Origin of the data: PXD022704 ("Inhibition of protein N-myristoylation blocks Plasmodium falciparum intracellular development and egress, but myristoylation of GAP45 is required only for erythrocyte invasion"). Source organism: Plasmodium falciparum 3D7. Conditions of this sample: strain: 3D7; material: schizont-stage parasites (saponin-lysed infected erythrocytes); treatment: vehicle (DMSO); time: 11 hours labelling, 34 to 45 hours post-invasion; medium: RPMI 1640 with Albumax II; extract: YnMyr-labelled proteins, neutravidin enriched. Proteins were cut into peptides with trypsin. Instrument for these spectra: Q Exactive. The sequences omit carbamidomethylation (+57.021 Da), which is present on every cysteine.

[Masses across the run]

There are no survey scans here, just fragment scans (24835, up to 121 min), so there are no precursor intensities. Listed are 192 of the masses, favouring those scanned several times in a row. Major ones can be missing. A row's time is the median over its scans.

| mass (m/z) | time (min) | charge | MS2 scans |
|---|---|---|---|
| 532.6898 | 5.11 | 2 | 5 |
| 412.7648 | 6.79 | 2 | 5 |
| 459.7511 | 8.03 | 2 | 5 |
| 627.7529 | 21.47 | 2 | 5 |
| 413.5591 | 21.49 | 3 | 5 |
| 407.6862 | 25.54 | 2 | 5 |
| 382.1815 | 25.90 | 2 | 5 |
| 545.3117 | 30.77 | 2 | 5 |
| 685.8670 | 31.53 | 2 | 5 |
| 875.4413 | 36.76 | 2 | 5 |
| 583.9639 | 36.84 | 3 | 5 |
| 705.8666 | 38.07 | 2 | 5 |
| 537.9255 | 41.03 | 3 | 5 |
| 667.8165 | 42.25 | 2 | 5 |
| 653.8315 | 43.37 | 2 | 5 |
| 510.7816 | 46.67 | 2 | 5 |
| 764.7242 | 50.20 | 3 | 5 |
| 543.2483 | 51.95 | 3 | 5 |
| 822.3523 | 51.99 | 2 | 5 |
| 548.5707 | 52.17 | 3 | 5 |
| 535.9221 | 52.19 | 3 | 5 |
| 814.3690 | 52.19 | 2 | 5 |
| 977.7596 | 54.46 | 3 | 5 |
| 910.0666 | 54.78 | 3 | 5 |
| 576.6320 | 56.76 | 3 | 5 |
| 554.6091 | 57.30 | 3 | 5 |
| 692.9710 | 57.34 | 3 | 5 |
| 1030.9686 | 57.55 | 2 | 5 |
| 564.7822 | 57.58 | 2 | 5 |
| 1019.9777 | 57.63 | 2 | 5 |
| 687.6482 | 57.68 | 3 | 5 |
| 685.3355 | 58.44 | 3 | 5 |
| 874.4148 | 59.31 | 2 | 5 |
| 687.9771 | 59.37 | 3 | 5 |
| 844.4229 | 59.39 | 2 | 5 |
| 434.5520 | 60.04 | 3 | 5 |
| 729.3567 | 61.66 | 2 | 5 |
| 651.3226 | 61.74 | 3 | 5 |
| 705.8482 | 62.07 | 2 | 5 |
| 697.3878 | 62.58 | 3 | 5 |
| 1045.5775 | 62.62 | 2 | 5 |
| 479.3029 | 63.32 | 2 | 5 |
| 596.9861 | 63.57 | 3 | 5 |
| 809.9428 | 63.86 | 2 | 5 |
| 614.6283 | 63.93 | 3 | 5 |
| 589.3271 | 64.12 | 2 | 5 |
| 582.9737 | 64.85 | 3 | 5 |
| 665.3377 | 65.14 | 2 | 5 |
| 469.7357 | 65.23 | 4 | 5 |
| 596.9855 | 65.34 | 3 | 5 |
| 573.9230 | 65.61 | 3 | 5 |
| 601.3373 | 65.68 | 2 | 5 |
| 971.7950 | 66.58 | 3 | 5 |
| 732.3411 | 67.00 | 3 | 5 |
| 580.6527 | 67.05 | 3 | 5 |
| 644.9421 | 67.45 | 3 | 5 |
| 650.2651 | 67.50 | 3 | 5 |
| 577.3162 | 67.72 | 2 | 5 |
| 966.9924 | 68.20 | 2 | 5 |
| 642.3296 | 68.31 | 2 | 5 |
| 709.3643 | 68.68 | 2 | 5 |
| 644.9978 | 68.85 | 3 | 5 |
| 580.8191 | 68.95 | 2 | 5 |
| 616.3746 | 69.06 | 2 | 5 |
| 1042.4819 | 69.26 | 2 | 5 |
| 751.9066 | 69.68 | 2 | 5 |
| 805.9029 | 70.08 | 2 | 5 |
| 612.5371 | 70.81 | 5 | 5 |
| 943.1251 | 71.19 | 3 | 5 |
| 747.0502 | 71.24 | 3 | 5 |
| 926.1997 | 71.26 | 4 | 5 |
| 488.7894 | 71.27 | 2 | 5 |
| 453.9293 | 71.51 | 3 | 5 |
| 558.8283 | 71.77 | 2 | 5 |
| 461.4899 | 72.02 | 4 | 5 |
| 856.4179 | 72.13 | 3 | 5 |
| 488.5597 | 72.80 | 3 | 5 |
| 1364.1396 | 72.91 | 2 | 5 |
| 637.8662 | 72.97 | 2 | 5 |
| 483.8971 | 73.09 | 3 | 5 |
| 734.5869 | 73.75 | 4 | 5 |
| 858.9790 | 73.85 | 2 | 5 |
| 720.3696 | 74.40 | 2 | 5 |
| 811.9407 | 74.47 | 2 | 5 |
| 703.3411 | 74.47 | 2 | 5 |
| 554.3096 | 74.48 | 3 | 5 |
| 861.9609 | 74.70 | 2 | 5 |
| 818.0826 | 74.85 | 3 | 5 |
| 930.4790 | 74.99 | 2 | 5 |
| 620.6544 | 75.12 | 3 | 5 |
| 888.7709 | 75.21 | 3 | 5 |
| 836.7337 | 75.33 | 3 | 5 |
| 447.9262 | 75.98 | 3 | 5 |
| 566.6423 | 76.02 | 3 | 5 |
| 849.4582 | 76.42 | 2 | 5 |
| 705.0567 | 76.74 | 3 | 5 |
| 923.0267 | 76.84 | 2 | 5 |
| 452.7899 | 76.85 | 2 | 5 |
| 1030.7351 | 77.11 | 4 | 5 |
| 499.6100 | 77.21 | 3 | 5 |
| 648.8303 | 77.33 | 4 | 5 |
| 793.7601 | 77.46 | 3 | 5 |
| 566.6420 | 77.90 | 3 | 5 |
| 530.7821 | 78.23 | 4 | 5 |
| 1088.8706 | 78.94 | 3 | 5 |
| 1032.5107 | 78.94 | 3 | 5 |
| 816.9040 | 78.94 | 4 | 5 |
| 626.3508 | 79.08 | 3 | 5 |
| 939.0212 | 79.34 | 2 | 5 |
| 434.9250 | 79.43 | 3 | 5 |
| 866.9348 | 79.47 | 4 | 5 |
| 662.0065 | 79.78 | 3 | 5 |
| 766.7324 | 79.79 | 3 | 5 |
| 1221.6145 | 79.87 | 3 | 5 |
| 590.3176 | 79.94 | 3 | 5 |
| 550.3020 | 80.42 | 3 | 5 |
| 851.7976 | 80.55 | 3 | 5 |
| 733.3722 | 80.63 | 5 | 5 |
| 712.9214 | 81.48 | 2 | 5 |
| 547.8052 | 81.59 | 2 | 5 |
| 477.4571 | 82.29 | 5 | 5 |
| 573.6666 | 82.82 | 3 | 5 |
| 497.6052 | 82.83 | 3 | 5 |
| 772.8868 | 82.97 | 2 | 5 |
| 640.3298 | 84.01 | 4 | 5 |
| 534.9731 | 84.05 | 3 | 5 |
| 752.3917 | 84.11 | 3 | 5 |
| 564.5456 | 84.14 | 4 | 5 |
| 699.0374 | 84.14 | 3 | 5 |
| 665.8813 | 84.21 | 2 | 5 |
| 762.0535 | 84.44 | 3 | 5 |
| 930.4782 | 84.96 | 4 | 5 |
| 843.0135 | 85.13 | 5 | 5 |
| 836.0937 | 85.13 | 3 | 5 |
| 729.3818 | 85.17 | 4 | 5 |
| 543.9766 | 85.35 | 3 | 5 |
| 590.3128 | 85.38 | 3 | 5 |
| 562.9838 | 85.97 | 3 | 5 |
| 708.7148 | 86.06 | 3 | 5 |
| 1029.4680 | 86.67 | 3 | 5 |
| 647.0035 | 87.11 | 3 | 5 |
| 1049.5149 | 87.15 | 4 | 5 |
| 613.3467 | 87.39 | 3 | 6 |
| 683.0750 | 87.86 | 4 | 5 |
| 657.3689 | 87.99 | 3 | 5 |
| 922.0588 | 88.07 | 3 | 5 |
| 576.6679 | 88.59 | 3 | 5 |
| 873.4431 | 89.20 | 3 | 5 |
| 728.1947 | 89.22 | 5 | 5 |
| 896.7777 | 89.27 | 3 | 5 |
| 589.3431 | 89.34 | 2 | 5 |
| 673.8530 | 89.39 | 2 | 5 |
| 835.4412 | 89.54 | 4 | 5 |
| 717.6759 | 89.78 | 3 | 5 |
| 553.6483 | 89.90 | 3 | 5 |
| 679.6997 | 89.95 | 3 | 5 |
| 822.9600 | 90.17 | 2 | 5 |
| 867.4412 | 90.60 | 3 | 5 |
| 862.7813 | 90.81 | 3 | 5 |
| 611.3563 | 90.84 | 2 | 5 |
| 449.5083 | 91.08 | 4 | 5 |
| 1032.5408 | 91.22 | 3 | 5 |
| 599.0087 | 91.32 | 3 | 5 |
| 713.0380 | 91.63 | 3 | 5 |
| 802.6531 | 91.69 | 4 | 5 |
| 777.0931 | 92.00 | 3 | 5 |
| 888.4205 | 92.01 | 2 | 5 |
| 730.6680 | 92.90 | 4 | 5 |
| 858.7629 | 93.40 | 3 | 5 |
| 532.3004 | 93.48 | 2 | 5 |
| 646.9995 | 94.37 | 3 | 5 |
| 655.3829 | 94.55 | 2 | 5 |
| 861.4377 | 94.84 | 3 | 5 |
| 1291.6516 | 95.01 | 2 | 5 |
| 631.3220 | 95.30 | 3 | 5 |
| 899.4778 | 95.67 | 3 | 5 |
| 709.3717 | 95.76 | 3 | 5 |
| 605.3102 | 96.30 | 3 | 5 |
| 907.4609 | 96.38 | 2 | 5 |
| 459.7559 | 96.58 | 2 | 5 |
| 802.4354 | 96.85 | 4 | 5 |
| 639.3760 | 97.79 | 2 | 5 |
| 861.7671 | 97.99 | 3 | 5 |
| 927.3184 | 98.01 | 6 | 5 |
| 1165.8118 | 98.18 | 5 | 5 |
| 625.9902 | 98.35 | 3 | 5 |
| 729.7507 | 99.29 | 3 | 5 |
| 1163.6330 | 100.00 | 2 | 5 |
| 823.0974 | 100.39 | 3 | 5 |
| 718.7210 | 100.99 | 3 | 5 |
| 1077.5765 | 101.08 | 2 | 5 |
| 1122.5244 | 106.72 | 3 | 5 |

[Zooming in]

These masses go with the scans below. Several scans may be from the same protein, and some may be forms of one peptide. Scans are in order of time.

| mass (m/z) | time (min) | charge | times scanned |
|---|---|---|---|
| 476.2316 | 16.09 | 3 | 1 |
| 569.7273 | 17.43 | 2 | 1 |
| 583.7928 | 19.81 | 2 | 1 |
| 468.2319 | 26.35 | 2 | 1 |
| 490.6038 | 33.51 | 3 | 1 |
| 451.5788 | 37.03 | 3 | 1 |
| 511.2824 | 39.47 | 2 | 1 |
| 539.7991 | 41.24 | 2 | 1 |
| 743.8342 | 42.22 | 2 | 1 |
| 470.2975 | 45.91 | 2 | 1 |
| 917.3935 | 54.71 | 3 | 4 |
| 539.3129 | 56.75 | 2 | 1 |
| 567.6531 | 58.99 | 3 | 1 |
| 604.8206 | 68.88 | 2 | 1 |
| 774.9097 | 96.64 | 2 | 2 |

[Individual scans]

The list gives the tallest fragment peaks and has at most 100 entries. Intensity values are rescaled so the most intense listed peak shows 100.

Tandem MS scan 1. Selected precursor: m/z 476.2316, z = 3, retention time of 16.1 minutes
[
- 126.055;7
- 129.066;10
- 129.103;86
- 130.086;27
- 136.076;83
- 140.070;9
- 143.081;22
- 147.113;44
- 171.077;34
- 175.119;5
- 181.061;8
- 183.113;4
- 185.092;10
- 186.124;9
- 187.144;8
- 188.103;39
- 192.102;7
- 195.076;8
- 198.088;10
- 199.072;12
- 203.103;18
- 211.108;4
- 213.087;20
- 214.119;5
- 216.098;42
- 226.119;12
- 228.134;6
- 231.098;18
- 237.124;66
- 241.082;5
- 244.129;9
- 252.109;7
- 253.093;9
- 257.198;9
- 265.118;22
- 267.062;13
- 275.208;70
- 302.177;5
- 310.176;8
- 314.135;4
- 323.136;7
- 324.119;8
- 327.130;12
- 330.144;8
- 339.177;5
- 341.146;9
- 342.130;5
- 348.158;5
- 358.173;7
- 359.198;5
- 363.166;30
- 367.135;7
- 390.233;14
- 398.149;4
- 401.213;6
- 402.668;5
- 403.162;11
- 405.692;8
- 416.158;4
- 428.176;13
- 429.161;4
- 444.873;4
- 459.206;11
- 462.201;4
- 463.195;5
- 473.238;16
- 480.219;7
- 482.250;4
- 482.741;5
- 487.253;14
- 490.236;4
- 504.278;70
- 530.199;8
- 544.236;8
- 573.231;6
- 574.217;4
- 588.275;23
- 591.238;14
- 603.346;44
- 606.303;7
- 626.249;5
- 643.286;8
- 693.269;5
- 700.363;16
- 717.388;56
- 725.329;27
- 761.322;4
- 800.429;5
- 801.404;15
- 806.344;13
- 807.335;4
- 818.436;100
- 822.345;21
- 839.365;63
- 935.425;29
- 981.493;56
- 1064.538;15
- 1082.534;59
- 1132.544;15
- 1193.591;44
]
Labelled peaks: 129.103 = y1-H2O | 130.086 = y1-NH3 | 136.076 = immonium Y | 147.113 = y1 | 186.124 = int. NV-CO | 188.103 = a2 | 198.088 = b2-H2O | 199.072 = b2-NH3 | 203.103 = int. TE-CO | 213.087 = int. TE-H2O | 214.119 = int. NV | 216.098 = b2 | 231.098 = int. TE | 237.124 = int. TY-CO | 244.129 = y4-NH3²⁺ | 257.198 = y2-H2O | 265.118 = int. TY | 275.208 = y2 | 302.177 = y5²⁺ | 327.130 = b3-H2O | 358.173 = int. NDK | 359.198 = y6²⁺ | 390.233 = y3 | 401.213 = y7-NH3²⁺ | 428.176 = b4-H2O | 429.161 = b4-NH3 | 482.250 = y8-H2O²⁺ | 482.741 = y8-NH3²⁺ | 487.253 = y4-NH3 | 504.278 = y4 | 591.238 = b5-H2O | 603.346 = y5 | 606.303 = y10²⁺ | 693.269 = b6-NH3 | 700.363 = y6-NH3 | 717.388 = y6 | 800.429 = y7-H2O | 801.404 = y7-NH3 | 818.436 = y7 | 981.493 = y8 | 1064.538 = y9-H2O | 1193.591 = y10-H2O
Rank 1: NTETYTNVNDKK (0.99)
Protein: Putative amino acid transporter AAT1 (AAT1, C6KTD0)

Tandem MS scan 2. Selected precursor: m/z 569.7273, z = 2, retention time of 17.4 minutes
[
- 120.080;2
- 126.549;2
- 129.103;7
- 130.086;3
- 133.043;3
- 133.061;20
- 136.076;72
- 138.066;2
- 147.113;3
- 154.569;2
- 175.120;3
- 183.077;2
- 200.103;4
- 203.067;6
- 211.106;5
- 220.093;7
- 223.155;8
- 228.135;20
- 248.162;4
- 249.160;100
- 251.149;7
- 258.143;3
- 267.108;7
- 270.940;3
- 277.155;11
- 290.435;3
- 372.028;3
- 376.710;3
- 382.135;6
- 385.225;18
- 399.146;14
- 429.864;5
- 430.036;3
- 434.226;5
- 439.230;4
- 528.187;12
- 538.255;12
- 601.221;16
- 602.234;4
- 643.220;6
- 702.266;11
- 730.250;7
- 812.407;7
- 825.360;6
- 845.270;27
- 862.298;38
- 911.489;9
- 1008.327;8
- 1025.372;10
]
Labelled peaks: 133.043 = immonium C(cam) | 133.061 = y1 | 136.076 = immonium Y | 203.067 = y2-NH3 | 220.093 = y2 | 249.160 = a2 | 267.108 = int. HE | 277.155 = b2 | 382.135 = int. HED | 399.146 = int. CTH | 528.187 = int. CTHE | 601.221 = y5 | 702.266 = y6 | 845.270 = y7-NH3 | 862.298 = y7 | 1008.327 = y8-NH3 | 1025.372 = y8
Rank 1: LYCTHEDSN (0.99)
Protein: Eukaryotic translation initiation factor 3 subunit D (PF3D7_1007900, Q8IJW4)

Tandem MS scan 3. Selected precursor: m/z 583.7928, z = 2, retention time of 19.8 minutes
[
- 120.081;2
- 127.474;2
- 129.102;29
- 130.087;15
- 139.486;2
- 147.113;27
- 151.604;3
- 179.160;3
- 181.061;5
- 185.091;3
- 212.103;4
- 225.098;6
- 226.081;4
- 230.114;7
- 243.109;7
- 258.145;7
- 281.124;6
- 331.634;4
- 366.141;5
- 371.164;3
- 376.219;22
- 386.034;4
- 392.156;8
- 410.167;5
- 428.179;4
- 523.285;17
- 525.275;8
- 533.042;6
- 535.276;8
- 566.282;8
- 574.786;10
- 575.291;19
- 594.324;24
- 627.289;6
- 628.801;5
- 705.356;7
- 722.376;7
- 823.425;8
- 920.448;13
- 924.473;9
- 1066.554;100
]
Labelled peaks: 120.081 = immonium F | 129.102 = y1-H2O | 130.087 = y1-NH3 | 147.113 = y1 | 212.103 = int. TQ-H2O | 225.098 = b2-H2O | 226.081 = b2-NH3 | 230.114 = int. TQ | 243.109 = b2 | 258.145 = y2-NH3 | 376.219 = y3 | 428.179 = b4-NH3 | 523.285 = y4 | 574.786 = precursor-H2O²⁺ | 594.324 = y5 | 705.356 = y6-NH3 | 722.376 = y6 | 823.425 = y7 | 924.473 = y8
Rank 1: QNTTQAFTQK (0.99)
Protein: Eukaryotic translation initiation factor 3 subunit D (PF3D7_1007900, Q8IJW4)

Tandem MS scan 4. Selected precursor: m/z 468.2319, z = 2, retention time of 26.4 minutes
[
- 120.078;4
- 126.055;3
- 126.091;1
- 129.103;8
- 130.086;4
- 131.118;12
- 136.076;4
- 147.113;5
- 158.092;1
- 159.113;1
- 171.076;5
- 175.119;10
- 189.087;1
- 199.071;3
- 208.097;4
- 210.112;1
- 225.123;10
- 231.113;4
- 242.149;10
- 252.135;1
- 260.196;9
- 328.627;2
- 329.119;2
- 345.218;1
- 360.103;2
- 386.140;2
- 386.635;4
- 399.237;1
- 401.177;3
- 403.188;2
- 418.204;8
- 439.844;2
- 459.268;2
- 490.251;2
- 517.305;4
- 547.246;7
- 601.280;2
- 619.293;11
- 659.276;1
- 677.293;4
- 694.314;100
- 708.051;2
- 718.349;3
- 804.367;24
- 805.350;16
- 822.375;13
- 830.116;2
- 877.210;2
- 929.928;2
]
Labelled peaks: 158.092 = y1-NH3 | 175.119 = y1 | 225.123 = b2-NH3 | 242.149 = b2 | 401.177 = y3-NH3 | 418.204 = y3 | 547.246 = y4 | 677.293 = y5-NH3 | 694.314 = y5 | 804.367 = y6-H2O | 805.350 = y6-NH3 | 822.375 = y6
Rank 1: IQFENER (0.95)
Protein: Uncharacterized protein PF3D7_1446700 (PF14_0444, Q8IL06)

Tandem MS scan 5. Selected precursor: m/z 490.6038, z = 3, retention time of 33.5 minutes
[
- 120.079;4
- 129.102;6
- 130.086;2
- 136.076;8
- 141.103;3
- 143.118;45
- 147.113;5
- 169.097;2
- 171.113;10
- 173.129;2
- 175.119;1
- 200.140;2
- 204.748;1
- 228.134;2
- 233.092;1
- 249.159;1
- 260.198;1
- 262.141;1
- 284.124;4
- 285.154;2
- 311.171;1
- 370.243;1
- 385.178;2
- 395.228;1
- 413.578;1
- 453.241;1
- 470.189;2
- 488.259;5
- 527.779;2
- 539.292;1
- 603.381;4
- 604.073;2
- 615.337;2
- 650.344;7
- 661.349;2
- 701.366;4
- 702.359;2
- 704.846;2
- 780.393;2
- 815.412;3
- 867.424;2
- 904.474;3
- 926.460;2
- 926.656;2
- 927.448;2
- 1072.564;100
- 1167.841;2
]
Labelled peaks: 129.102 = y1-H2O | 130.086 = y1-NH3 | 141.103 = int. PA-CO | 143.118 = a2 | 147.113 = y1 | 169.097 = int. PA | 171.113 = b2 | 200.140 = a3 | 228.134 = b3 | 260.198 = y2 | 284.124 = int. PAD | 285.154 = b4 | 395.228 = y7²⁺ | 470.189 = int. PADAD | 488.259 = y9²⁺ | 527.779 = y10-H2O²⁺ | 603.381 = y5 | 650.344 = y13²⁺ | 867.424 = b10 | 904.474 = y8 | 1072.564 = y10
Rank 1: GIGGIPADADKNTIK (0.99)
Protein: 60S ribosomal protein L13 (PF3D7_0814000, Q8IAX6)

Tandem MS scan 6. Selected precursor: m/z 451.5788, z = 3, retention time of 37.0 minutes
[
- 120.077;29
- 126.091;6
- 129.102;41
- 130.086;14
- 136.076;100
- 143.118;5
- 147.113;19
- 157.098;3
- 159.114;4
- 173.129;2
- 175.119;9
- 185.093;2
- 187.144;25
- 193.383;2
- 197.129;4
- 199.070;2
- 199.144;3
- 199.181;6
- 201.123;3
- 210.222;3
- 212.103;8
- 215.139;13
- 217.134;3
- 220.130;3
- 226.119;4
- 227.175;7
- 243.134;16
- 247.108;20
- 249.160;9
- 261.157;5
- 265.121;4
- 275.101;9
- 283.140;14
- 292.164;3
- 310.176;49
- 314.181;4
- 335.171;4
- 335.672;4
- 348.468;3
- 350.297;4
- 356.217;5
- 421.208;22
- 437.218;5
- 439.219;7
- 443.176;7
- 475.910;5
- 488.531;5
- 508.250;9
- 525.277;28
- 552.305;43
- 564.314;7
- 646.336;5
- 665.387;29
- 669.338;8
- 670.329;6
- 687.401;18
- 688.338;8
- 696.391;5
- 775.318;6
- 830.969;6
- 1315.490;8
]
Labelled peaks: 129.102 = y1-H2O | 130.086 = y1-NH3 | 136.076 = immonium Y | 147.113 = y1 | 199.181 = int. IL-CO | 212.103 = int. NP | 215.139 = int. LE-CO | 226.119 = b2-NH3 | 227.175 = int. IL | 243.134 = int. LE | 283.140 = int. PNA | 292.164 = y2-H2O | 310.176 = y2 | 335.672 = b6-H2O²⁺ | 356.217 = int. ILE | 421.208 = y3-H2O | 437.218 = b4-NH3 | 439.219 = y3 | 508.250 = b5-NH3 | 525.277 = b5 | 552.305 = y4 | 665.387 = y5 | 670.329 = b6-H2O | 688.338 = b6
Rank 1: KNPNAYILEYK (0.99)
Protein: Protein disulfide-isomerase, putative (PF3D7_1127500, Q8II88)

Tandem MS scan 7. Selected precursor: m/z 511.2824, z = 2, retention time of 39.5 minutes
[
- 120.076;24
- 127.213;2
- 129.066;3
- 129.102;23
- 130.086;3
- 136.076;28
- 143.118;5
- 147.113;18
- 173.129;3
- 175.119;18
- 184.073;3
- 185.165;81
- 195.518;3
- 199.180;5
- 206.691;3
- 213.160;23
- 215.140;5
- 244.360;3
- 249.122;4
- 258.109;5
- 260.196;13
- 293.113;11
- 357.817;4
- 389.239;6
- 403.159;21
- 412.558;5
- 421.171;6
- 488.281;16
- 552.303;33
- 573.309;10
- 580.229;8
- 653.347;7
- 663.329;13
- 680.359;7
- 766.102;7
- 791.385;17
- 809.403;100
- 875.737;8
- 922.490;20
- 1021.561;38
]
Labelled peaks: 129.102 = y1-H2O | 130.086 = y1-NH3 | 136.076 = immonium Y | 147.113 = y1 | 185.165 = a2 | 213.160 = b2 | 258.109 = int. EQ | 260.196 = y2 | 293.113 = int. YE | 389.239 = y3 | 403.159 = int. EQY-H2O | 421.171 = int. EQY | 552.303 = y4 | 663.329 = y5-NH3 | 680.359 = y5 | 791.385 = y6-H2O | 809.403 = y6 | 922.490 = y7 | 1021.561 = precursor
Rank 1: VLEQYELK (0.99)
Protein: ATP synthase F0 subunit b-like protein, putative (PF3D7_1125100, Q8IIB2)

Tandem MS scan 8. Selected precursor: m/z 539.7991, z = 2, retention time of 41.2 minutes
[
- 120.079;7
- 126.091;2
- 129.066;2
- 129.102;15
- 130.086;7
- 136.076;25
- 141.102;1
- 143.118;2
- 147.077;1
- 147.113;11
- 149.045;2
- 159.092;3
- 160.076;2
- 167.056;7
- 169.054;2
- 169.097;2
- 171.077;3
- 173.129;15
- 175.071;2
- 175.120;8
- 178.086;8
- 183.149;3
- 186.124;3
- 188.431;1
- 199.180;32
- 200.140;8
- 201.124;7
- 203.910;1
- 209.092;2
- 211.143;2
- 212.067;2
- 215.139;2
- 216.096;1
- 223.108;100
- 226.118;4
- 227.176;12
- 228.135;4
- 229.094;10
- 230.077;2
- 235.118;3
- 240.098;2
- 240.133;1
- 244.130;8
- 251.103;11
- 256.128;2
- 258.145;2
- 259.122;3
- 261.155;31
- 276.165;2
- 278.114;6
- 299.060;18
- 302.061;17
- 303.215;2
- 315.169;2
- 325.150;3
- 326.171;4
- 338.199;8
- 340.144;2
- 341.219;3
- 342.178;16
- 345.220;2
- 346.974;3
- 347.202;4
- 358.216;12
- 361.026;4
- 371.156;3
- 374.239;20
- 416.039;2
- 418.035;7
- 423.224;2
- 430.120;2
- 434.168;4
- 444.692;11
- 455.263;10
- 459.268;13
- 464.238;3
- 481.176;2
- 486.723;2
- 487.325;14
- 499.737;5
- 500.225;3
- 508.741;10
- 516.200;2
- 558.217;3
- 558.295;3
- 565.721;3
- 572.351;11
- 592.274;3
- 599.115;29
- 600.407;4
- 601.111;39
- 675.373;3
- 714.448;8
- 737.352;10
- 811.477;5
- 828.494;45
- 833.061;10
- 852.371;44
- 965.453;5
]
Labelled peaks: 129.102 = y1-H2O | 130.086 = y1-NH3 | 136.076 = immonium Y | 147.113 = y1 | 223.108 = a2 | 244.130 = y2-NH3 | 251.103 = b2 | 261.155 = y2 | 341.219 = int. NLL | 342.178 = int. NNL | 374.239 = y3 | 455.263 = int. NNLL | 487.325 = y4 | 592.274 = b5 | 600.407 = y5 | 714.448 = y6 | 811.477 = y7-NH3 | 828.494 = y7
Rank 1: SYNNLLINK (0.99)
Protein: Putative amino acid transporter AAT1 (AAT1, C6KTD0)

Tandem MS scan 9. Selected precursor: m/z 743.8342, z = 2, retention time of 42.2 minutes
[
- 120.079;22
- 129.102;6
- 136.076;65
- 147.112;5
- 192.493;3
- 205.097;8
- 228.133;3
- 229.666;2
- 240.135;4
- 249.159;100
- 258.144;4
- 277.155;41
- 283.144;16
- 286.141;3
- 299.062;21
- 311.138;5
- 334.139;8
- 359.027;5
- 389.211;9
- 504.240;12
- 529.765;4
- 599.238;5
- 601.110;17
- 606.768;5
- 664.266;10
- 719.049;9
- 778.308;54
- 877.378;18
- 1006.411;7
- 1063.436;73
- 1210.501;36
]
Labelled peaks: 120.079 = immonium F | 129.102 = y1-H2O | 136.076 = immonium Y | 147.112 = y1 | 205.097 = int. FG | 249.159 = a2 | 258.144 = y2-NH3 | 277.155 = b2 | 283.144 = int. YF-CO | 311.138 = int. YF | 334.139 = int. FGE | 389.211 = y3 | 504.240 = y4 | 664.266 = y5 | 778.308 = y6 | 877.378 = y7 | 1006.411 = y8 | 1063.436 = y9 | 1210.501 = y10
Rank 1: IYFGEVNCDNQK (0.99)
Protein: Protein disulfide-isomerase, putative (PF3D7_1127500, Q8II88)

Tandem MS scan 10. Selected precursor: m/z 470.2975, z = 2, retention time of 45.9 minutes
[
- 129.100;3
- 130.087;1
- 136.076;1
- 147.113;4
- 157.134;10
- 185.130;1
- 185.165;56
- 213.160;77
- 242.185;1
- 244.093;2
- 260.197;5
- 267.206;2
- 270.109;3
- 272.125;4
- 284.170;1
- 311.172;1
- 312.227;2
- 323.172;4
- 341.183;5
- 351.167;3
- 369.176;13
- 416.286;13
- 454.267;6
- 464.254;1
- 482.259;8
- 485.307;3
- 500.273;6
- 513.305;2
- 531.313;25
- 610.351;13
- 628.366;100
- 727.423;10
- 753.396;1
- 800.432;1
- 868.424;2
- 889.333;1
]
Labelled peaks: 130.087 = y1-NH3 | 147.113 = y1 | 185.165 = a2 | 213.160 = b2 | 242.185 = y2-H2O | 260.197 = y2 | 270.109 = int. PN[+0.9840]G | 272.125 = int. N[+0.9840]GV | 312.227 = b3 | 369.176 = int. VPN[+0.9840]G | 416.286 = y4 | 482.259 = int. PN[+0.9840]GVI | 531.313 = y5 | 628.366 = y6
Rank 1: VLVPN[+0.9840]GVIK (0.99)
Protein: Hypoxanthine phosphoribosyltransferase (PF3D7_1012400, Q8IJS1)

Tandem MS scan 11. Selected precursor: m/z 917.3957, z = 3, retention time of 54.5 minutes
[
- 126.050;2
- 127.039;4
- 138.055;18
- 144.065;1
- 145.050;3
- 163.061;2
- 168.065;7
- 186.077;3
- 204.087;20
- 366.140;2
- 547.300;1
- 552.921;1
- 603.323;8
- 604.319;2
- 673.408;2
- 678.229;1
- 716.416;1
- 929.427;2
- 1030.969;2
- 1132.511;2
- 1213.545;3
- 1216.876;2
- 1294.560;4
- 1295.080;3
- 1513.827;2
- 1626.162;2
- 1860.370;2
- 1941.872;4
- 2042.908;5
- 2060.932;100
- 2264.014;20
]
Labelled peaks: no assignments
Rank 1: no confident match

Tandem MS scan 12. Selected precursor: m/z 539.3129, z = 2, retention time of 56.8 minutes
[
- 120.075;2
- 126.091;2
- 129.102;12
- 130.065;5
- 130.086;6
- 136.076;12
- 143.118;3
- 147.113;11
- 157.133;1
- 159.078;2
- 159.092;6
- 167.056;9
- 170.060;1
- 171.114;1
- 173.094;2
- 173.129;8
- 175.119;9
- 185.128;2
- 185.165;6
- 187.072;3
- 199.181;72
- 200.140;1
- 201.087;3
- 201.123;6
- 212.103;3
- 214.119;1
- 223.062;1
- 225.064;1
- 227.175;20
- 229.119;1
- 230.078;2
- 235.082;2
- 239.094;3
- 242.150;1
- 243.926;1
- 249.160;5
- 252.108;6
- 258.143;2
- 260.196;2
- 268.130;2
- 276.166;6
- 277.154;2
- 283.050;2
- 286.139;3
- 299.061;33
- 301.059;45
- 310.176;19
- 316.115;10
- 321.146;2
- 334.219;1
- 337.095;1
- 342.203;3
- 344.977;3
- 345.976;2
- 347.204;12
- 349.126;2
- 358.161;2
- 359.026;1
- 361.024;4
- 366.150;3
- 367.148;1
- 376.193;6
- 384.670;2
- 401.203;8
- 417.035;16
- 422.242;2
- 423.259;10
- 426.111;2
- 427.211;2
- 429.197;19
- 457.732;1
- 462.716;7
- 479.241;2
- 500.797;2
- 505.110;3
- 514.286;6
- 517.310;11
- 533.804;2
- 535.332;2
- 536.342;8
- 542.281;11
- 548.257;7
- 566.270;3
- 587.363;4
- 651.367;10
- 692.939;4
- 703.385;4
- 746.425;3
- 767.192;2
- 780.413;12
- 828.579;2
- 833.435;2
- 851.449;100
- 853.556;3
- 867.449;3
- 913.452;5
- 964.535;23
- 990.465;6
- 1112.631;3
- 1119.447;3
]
Labelled peaks: 129.102 = y1-H2O | 130.086 = y1-NH3 | 136.076 = immonium Y | 147.113 = y1 | 157.133 = int. LA-CO | 173.094 = int. AE-CO | 185.128 = int. LA | 199.181 = a2 | 201.087 = int. AE | 201.123 = int. DI-CO | 227.175 = b2 | 229.119 = int. DI | 249.160 = int. IY-CO | 277.154 = int. IY | 310.176 = y2 | 316.115 = int. AED | 342.203 = int. DII | 358.161 = int. EDI | 423.259 = y3 | 429.197 = int. LAED | 514.286 = a5 | 536.342 = y4 | 542.281 = b5 | 651.367 = y5 | 780.413 = y6 | 833.435 = y7-H2O | 851.449 = y7 | 964.535 = y8
Rank 1: LLAEDIIYK (0.99)
Protein: ATP synthase F0 subunit b-like protein, putative (PF3D7_1125100, Q8IIB2)

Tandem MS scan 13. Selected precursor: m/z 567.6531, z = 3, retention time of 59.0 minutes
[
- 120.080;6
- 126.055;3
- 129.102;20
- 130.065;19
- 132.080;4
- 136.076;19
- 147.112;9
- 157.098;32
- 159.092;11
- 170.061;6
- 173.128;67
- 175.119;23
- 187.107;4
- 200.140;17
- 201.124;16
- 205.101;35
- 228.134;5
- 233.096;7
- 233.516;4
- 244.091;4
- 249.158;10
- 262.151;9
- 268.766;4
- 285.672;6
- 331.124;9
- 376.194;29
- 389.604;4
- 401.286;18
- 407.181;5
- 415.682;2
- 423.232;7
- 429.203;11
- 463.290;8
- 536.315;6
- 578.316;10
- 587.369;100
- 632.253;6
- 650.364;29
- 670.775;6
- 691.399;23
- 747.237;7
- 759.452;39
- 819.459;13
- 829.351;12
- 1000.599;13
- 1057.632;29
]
Labelled peaks: 129.102 = y1-H2O | 147.112 = y1 | 173.128 = a2 | 201.124 = b2 | 331.124 = int. TDN | 463.290 = y4 | 578.316 = y5 | 691.399 = y6 | 1000.599 = y9 | 1057.632 = y10
Rank 1: SLTDNIGPLVLDSTKK (0.90)
Protein: Uncharacterized protein (PF3D7_0526700, Q8I3J8)

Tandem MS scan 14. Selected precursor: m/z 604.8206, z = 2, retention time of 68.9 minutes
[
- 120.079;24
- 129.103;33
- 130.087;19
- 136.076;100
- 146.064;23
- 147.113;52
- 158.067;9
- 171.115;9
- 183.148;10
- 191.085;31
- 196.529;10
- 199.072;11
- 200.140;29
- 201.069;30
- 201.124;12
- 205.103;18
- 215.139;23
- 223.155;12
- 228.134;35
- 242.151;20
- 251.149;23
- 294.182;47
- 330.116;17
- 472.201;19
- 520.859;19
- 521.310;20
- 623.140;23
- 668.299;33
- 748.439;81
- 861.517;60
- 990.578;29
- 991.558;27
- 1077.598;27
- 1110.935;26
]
Labelled peaks: 120.079 = immonium F | 129.103 = y1-H2O | 130.087 = y1-NH3 | 147.113 = y1 | 191.085 = a2 | 200.140 = int. LN-CO | 201.069 = b2-H2O | 228.134 = int. LN | 294.182 = y2 | 330.116 = b3-H2O | 521.310 = y4 | 748.439 = y6 | 861.517 = y7 | 990.578 = y8 | 1077.598 = y9
Rank 1: MSELNLNIFK (0.99)
Protein: Uncharacterized protein (PF3D7_1013600, Q8IJQ9)

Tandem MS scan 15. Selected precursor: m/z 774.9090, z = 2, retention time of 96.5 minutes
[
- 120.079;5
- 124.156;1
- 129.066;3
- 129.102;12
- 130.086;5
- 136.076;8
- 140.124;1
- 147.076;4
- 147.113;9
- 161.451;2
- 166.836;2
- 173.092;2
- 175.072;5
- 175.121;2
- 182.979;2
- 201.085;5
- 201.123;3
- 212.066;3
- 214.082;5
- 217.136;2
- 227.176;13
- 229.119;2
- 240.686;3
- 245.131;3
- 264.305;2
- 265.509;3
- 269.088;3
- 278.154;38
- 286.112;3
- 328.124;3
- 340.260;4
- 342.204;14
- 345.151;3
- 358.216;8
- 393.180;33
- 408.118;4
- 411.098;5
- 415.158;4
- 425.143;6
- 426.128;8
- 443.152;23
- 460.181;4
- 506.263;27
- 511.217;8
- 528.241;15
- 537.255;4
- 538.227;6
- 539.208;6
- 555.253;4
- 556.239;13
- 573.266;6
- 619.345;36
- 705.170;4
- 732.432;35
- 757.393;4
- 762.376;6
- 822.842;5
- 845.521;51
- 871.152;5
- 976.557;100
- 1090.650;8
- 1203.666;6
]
Labelled peaks: 129.102 = y1-H2O | 130.086 = y1-NH3 | 147.076 = a2 | 147.113 = y1 | 175.072 = b2 | 201.123 = int. LD-CO | 214.082 = b3-H2O | 217.136 = int. LM-CO | 227.176 = int. LL | 229.119 = int. LD | 245.131 = int. LM | 278.154 = y2 | 286.112 = int. GNN | 328.124 = b4-H2O | 340.260 = int. LLL | 342.204 = int. LLD | 358.216 = int. LML | 393.180 = y3 | 443.152 = b5-NH3 | 460.181 = b5 | 506.263 = y4 | 555.253 = b6-H2O | 556.239 = b6-NH3 | 573.266 = b6 | 619.345 = y5 | 732.432 = y6 | 845.521 = y7 | 976.557 = y8 | 1203.666 = y10
Rank 1: SSGNNLMLLLLDMK (0.99)
Protein: Protein disulfide-isomerase, putative (PF3D7_1127500, Q8II88)

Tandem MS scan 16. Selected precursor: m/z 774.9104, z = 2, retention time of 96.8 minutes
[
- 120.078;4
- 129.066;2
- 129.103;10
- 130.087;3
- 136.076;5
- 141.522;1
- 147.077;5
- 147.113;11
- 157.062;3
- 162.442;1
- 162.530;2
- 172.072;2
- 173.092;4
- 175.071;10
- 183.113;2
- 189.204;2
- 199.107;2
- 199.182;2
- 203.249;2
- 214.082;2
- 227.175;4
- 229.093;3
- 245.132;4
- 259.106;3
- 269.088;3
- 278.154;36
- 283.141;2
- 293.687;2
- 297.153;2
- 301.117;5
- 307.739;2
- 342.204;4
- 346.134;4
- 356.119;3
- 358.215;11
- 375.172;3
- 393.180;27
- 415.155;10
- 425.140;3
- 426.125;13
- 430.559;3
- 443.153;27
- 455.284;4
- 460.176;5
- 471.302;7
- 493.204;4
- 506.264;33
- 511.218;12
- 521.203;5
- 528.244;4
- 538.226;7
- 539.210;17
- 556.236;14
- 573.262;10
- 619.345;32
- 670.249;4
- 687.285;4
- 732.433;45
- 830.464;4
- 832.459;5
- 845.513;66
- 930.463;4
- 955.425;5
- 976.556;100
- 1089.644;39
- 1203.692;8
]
The same precursor as scan 15 and at about the same time. Recurring here: scan 15's y2, y3, y4, y5, y6, y7, y8 and y10.
Labelled peaks: 129.103 = y1-H2O | 130.087 = y1-NH3 | 147.077 = a2 | 147.113 = y1 | 157.062 = b2-H2O | 172.072 = int. GN | 175.071 = b2 | 199.182 = int. LL-CO | 214.082 = b3-H2O | 227.175 = int. LL | 229.093 = int. NN | 245.132 = int. LM | 259.106 = int. SGN | 278.154 = y2 | 342.204 = int. LLD | 346.134 = b4 | 358.215 = int. LML | 375.172 = y3-H2O | 393.180 = y3 | 443.153 = b5-NH3 | 455.284 = int. LLLD | 460.176 = b5 | 471.302 = int. LMLL | 506.264 = y4 | 556.236 = b6-NH3 | 573.262 = b6 | 619.345 = y5 | 687.285 = b7-NH3 | 732.433 = y6 | 845.513 = y7 | 930.463 = b9 | 976.556 = y8 | 1089.644 = y9 | 1203.692 = y10
Rank 1: SSGNNLMLLLLDMK (0.99)
Protein: Protein disulfide-isomerase, putative (PF3D7_1127500, Q8II88)

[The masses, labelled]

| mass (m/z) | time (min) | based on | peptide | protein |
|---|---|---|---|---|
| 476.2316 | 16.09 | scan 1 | NTETYTNVNDKK | AAT1 |
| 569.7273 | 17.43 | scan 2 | LYCTHEDSN | Eukaryotic translation initiation factor 3 subunit D (Q8IJW4) |
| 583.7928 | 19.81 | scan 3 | QNTTQAFTQK | Eukaryotic translation initiation factor 3 subunit D (Q8IJW4) |
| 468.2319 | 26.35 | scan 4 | IQFENER | PF14_0444 |
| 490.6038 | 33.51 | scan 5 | GIGGIPADADKNTIK | 60S ribosomal protein L13 (Q8IAX6) |
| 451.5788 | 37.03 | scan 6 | KNPNAYILEYK | Protein disulfide-isomerase, putative (Q8II88) |
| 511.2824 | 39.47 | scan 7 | VLEQYELK | ATP synthase F0 subunit b-like protein, putative (Q8IIB2) |
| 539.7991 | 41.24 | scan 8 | SYNNLLINK | AAT1 |
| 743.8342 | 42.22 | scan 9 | IYFGEVNCDNQK | Protein disulfide-isomerase, putative (Q8II88) |
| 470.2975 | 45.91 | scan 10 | VLVPN[+0.9840]GVIK | Hypoxanthine phosphoribosyltransferase (Q8IJS1) |
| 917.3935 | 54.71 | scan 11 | unknown | - |
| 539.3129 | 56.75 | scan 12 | LLAEDIIYK | ATP synthase F0 subunit b-like protein, putative (Q8IIB2) |
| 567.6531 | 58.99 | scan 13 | SLTDNIGPLVLDSTKK | Uncharacterized protein (Q8I3J8) |
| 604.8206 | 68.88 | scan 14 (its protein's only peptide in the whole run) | MSELNLNIFK | Uncharacterized protein (Q8IJQ9) (rests on one peptide) |
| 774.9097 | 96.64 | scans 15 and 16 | SSGNNLMLLLLDMK | Protein disulfide-isomerase, putative (Q8II88) |

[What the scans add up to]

- Scans 1 and 8: 2 peptides of Putative amino acid transporter AAT1 (AAT1, C6KTD0). These scans cover residues 93-104 and 334-342 of its 606 residues.
- Scans 2 and 3: 2 peptides of Eukaryotic translation initiation factor 3 subunit D (PF3D7_1007900, Q8IJW4). These scans cover residues 105-114 and 535-543 of its 543 residues.
- Scans 6, 9, 15 and 16: 3 peptides of Protein disulfide-isomerase, putative (PF3D7_1127500, Q8II88). These scans cover residues 82-93 and 251-275 of its 424 residues.
- Scans 7 and 12: 2 peptides of ATP synthase F0 subunit b-like protein, putative (PF3D7_1125100, Q8IIB2). These scans cover residues 248-256 and 386-393 of its 496 residues.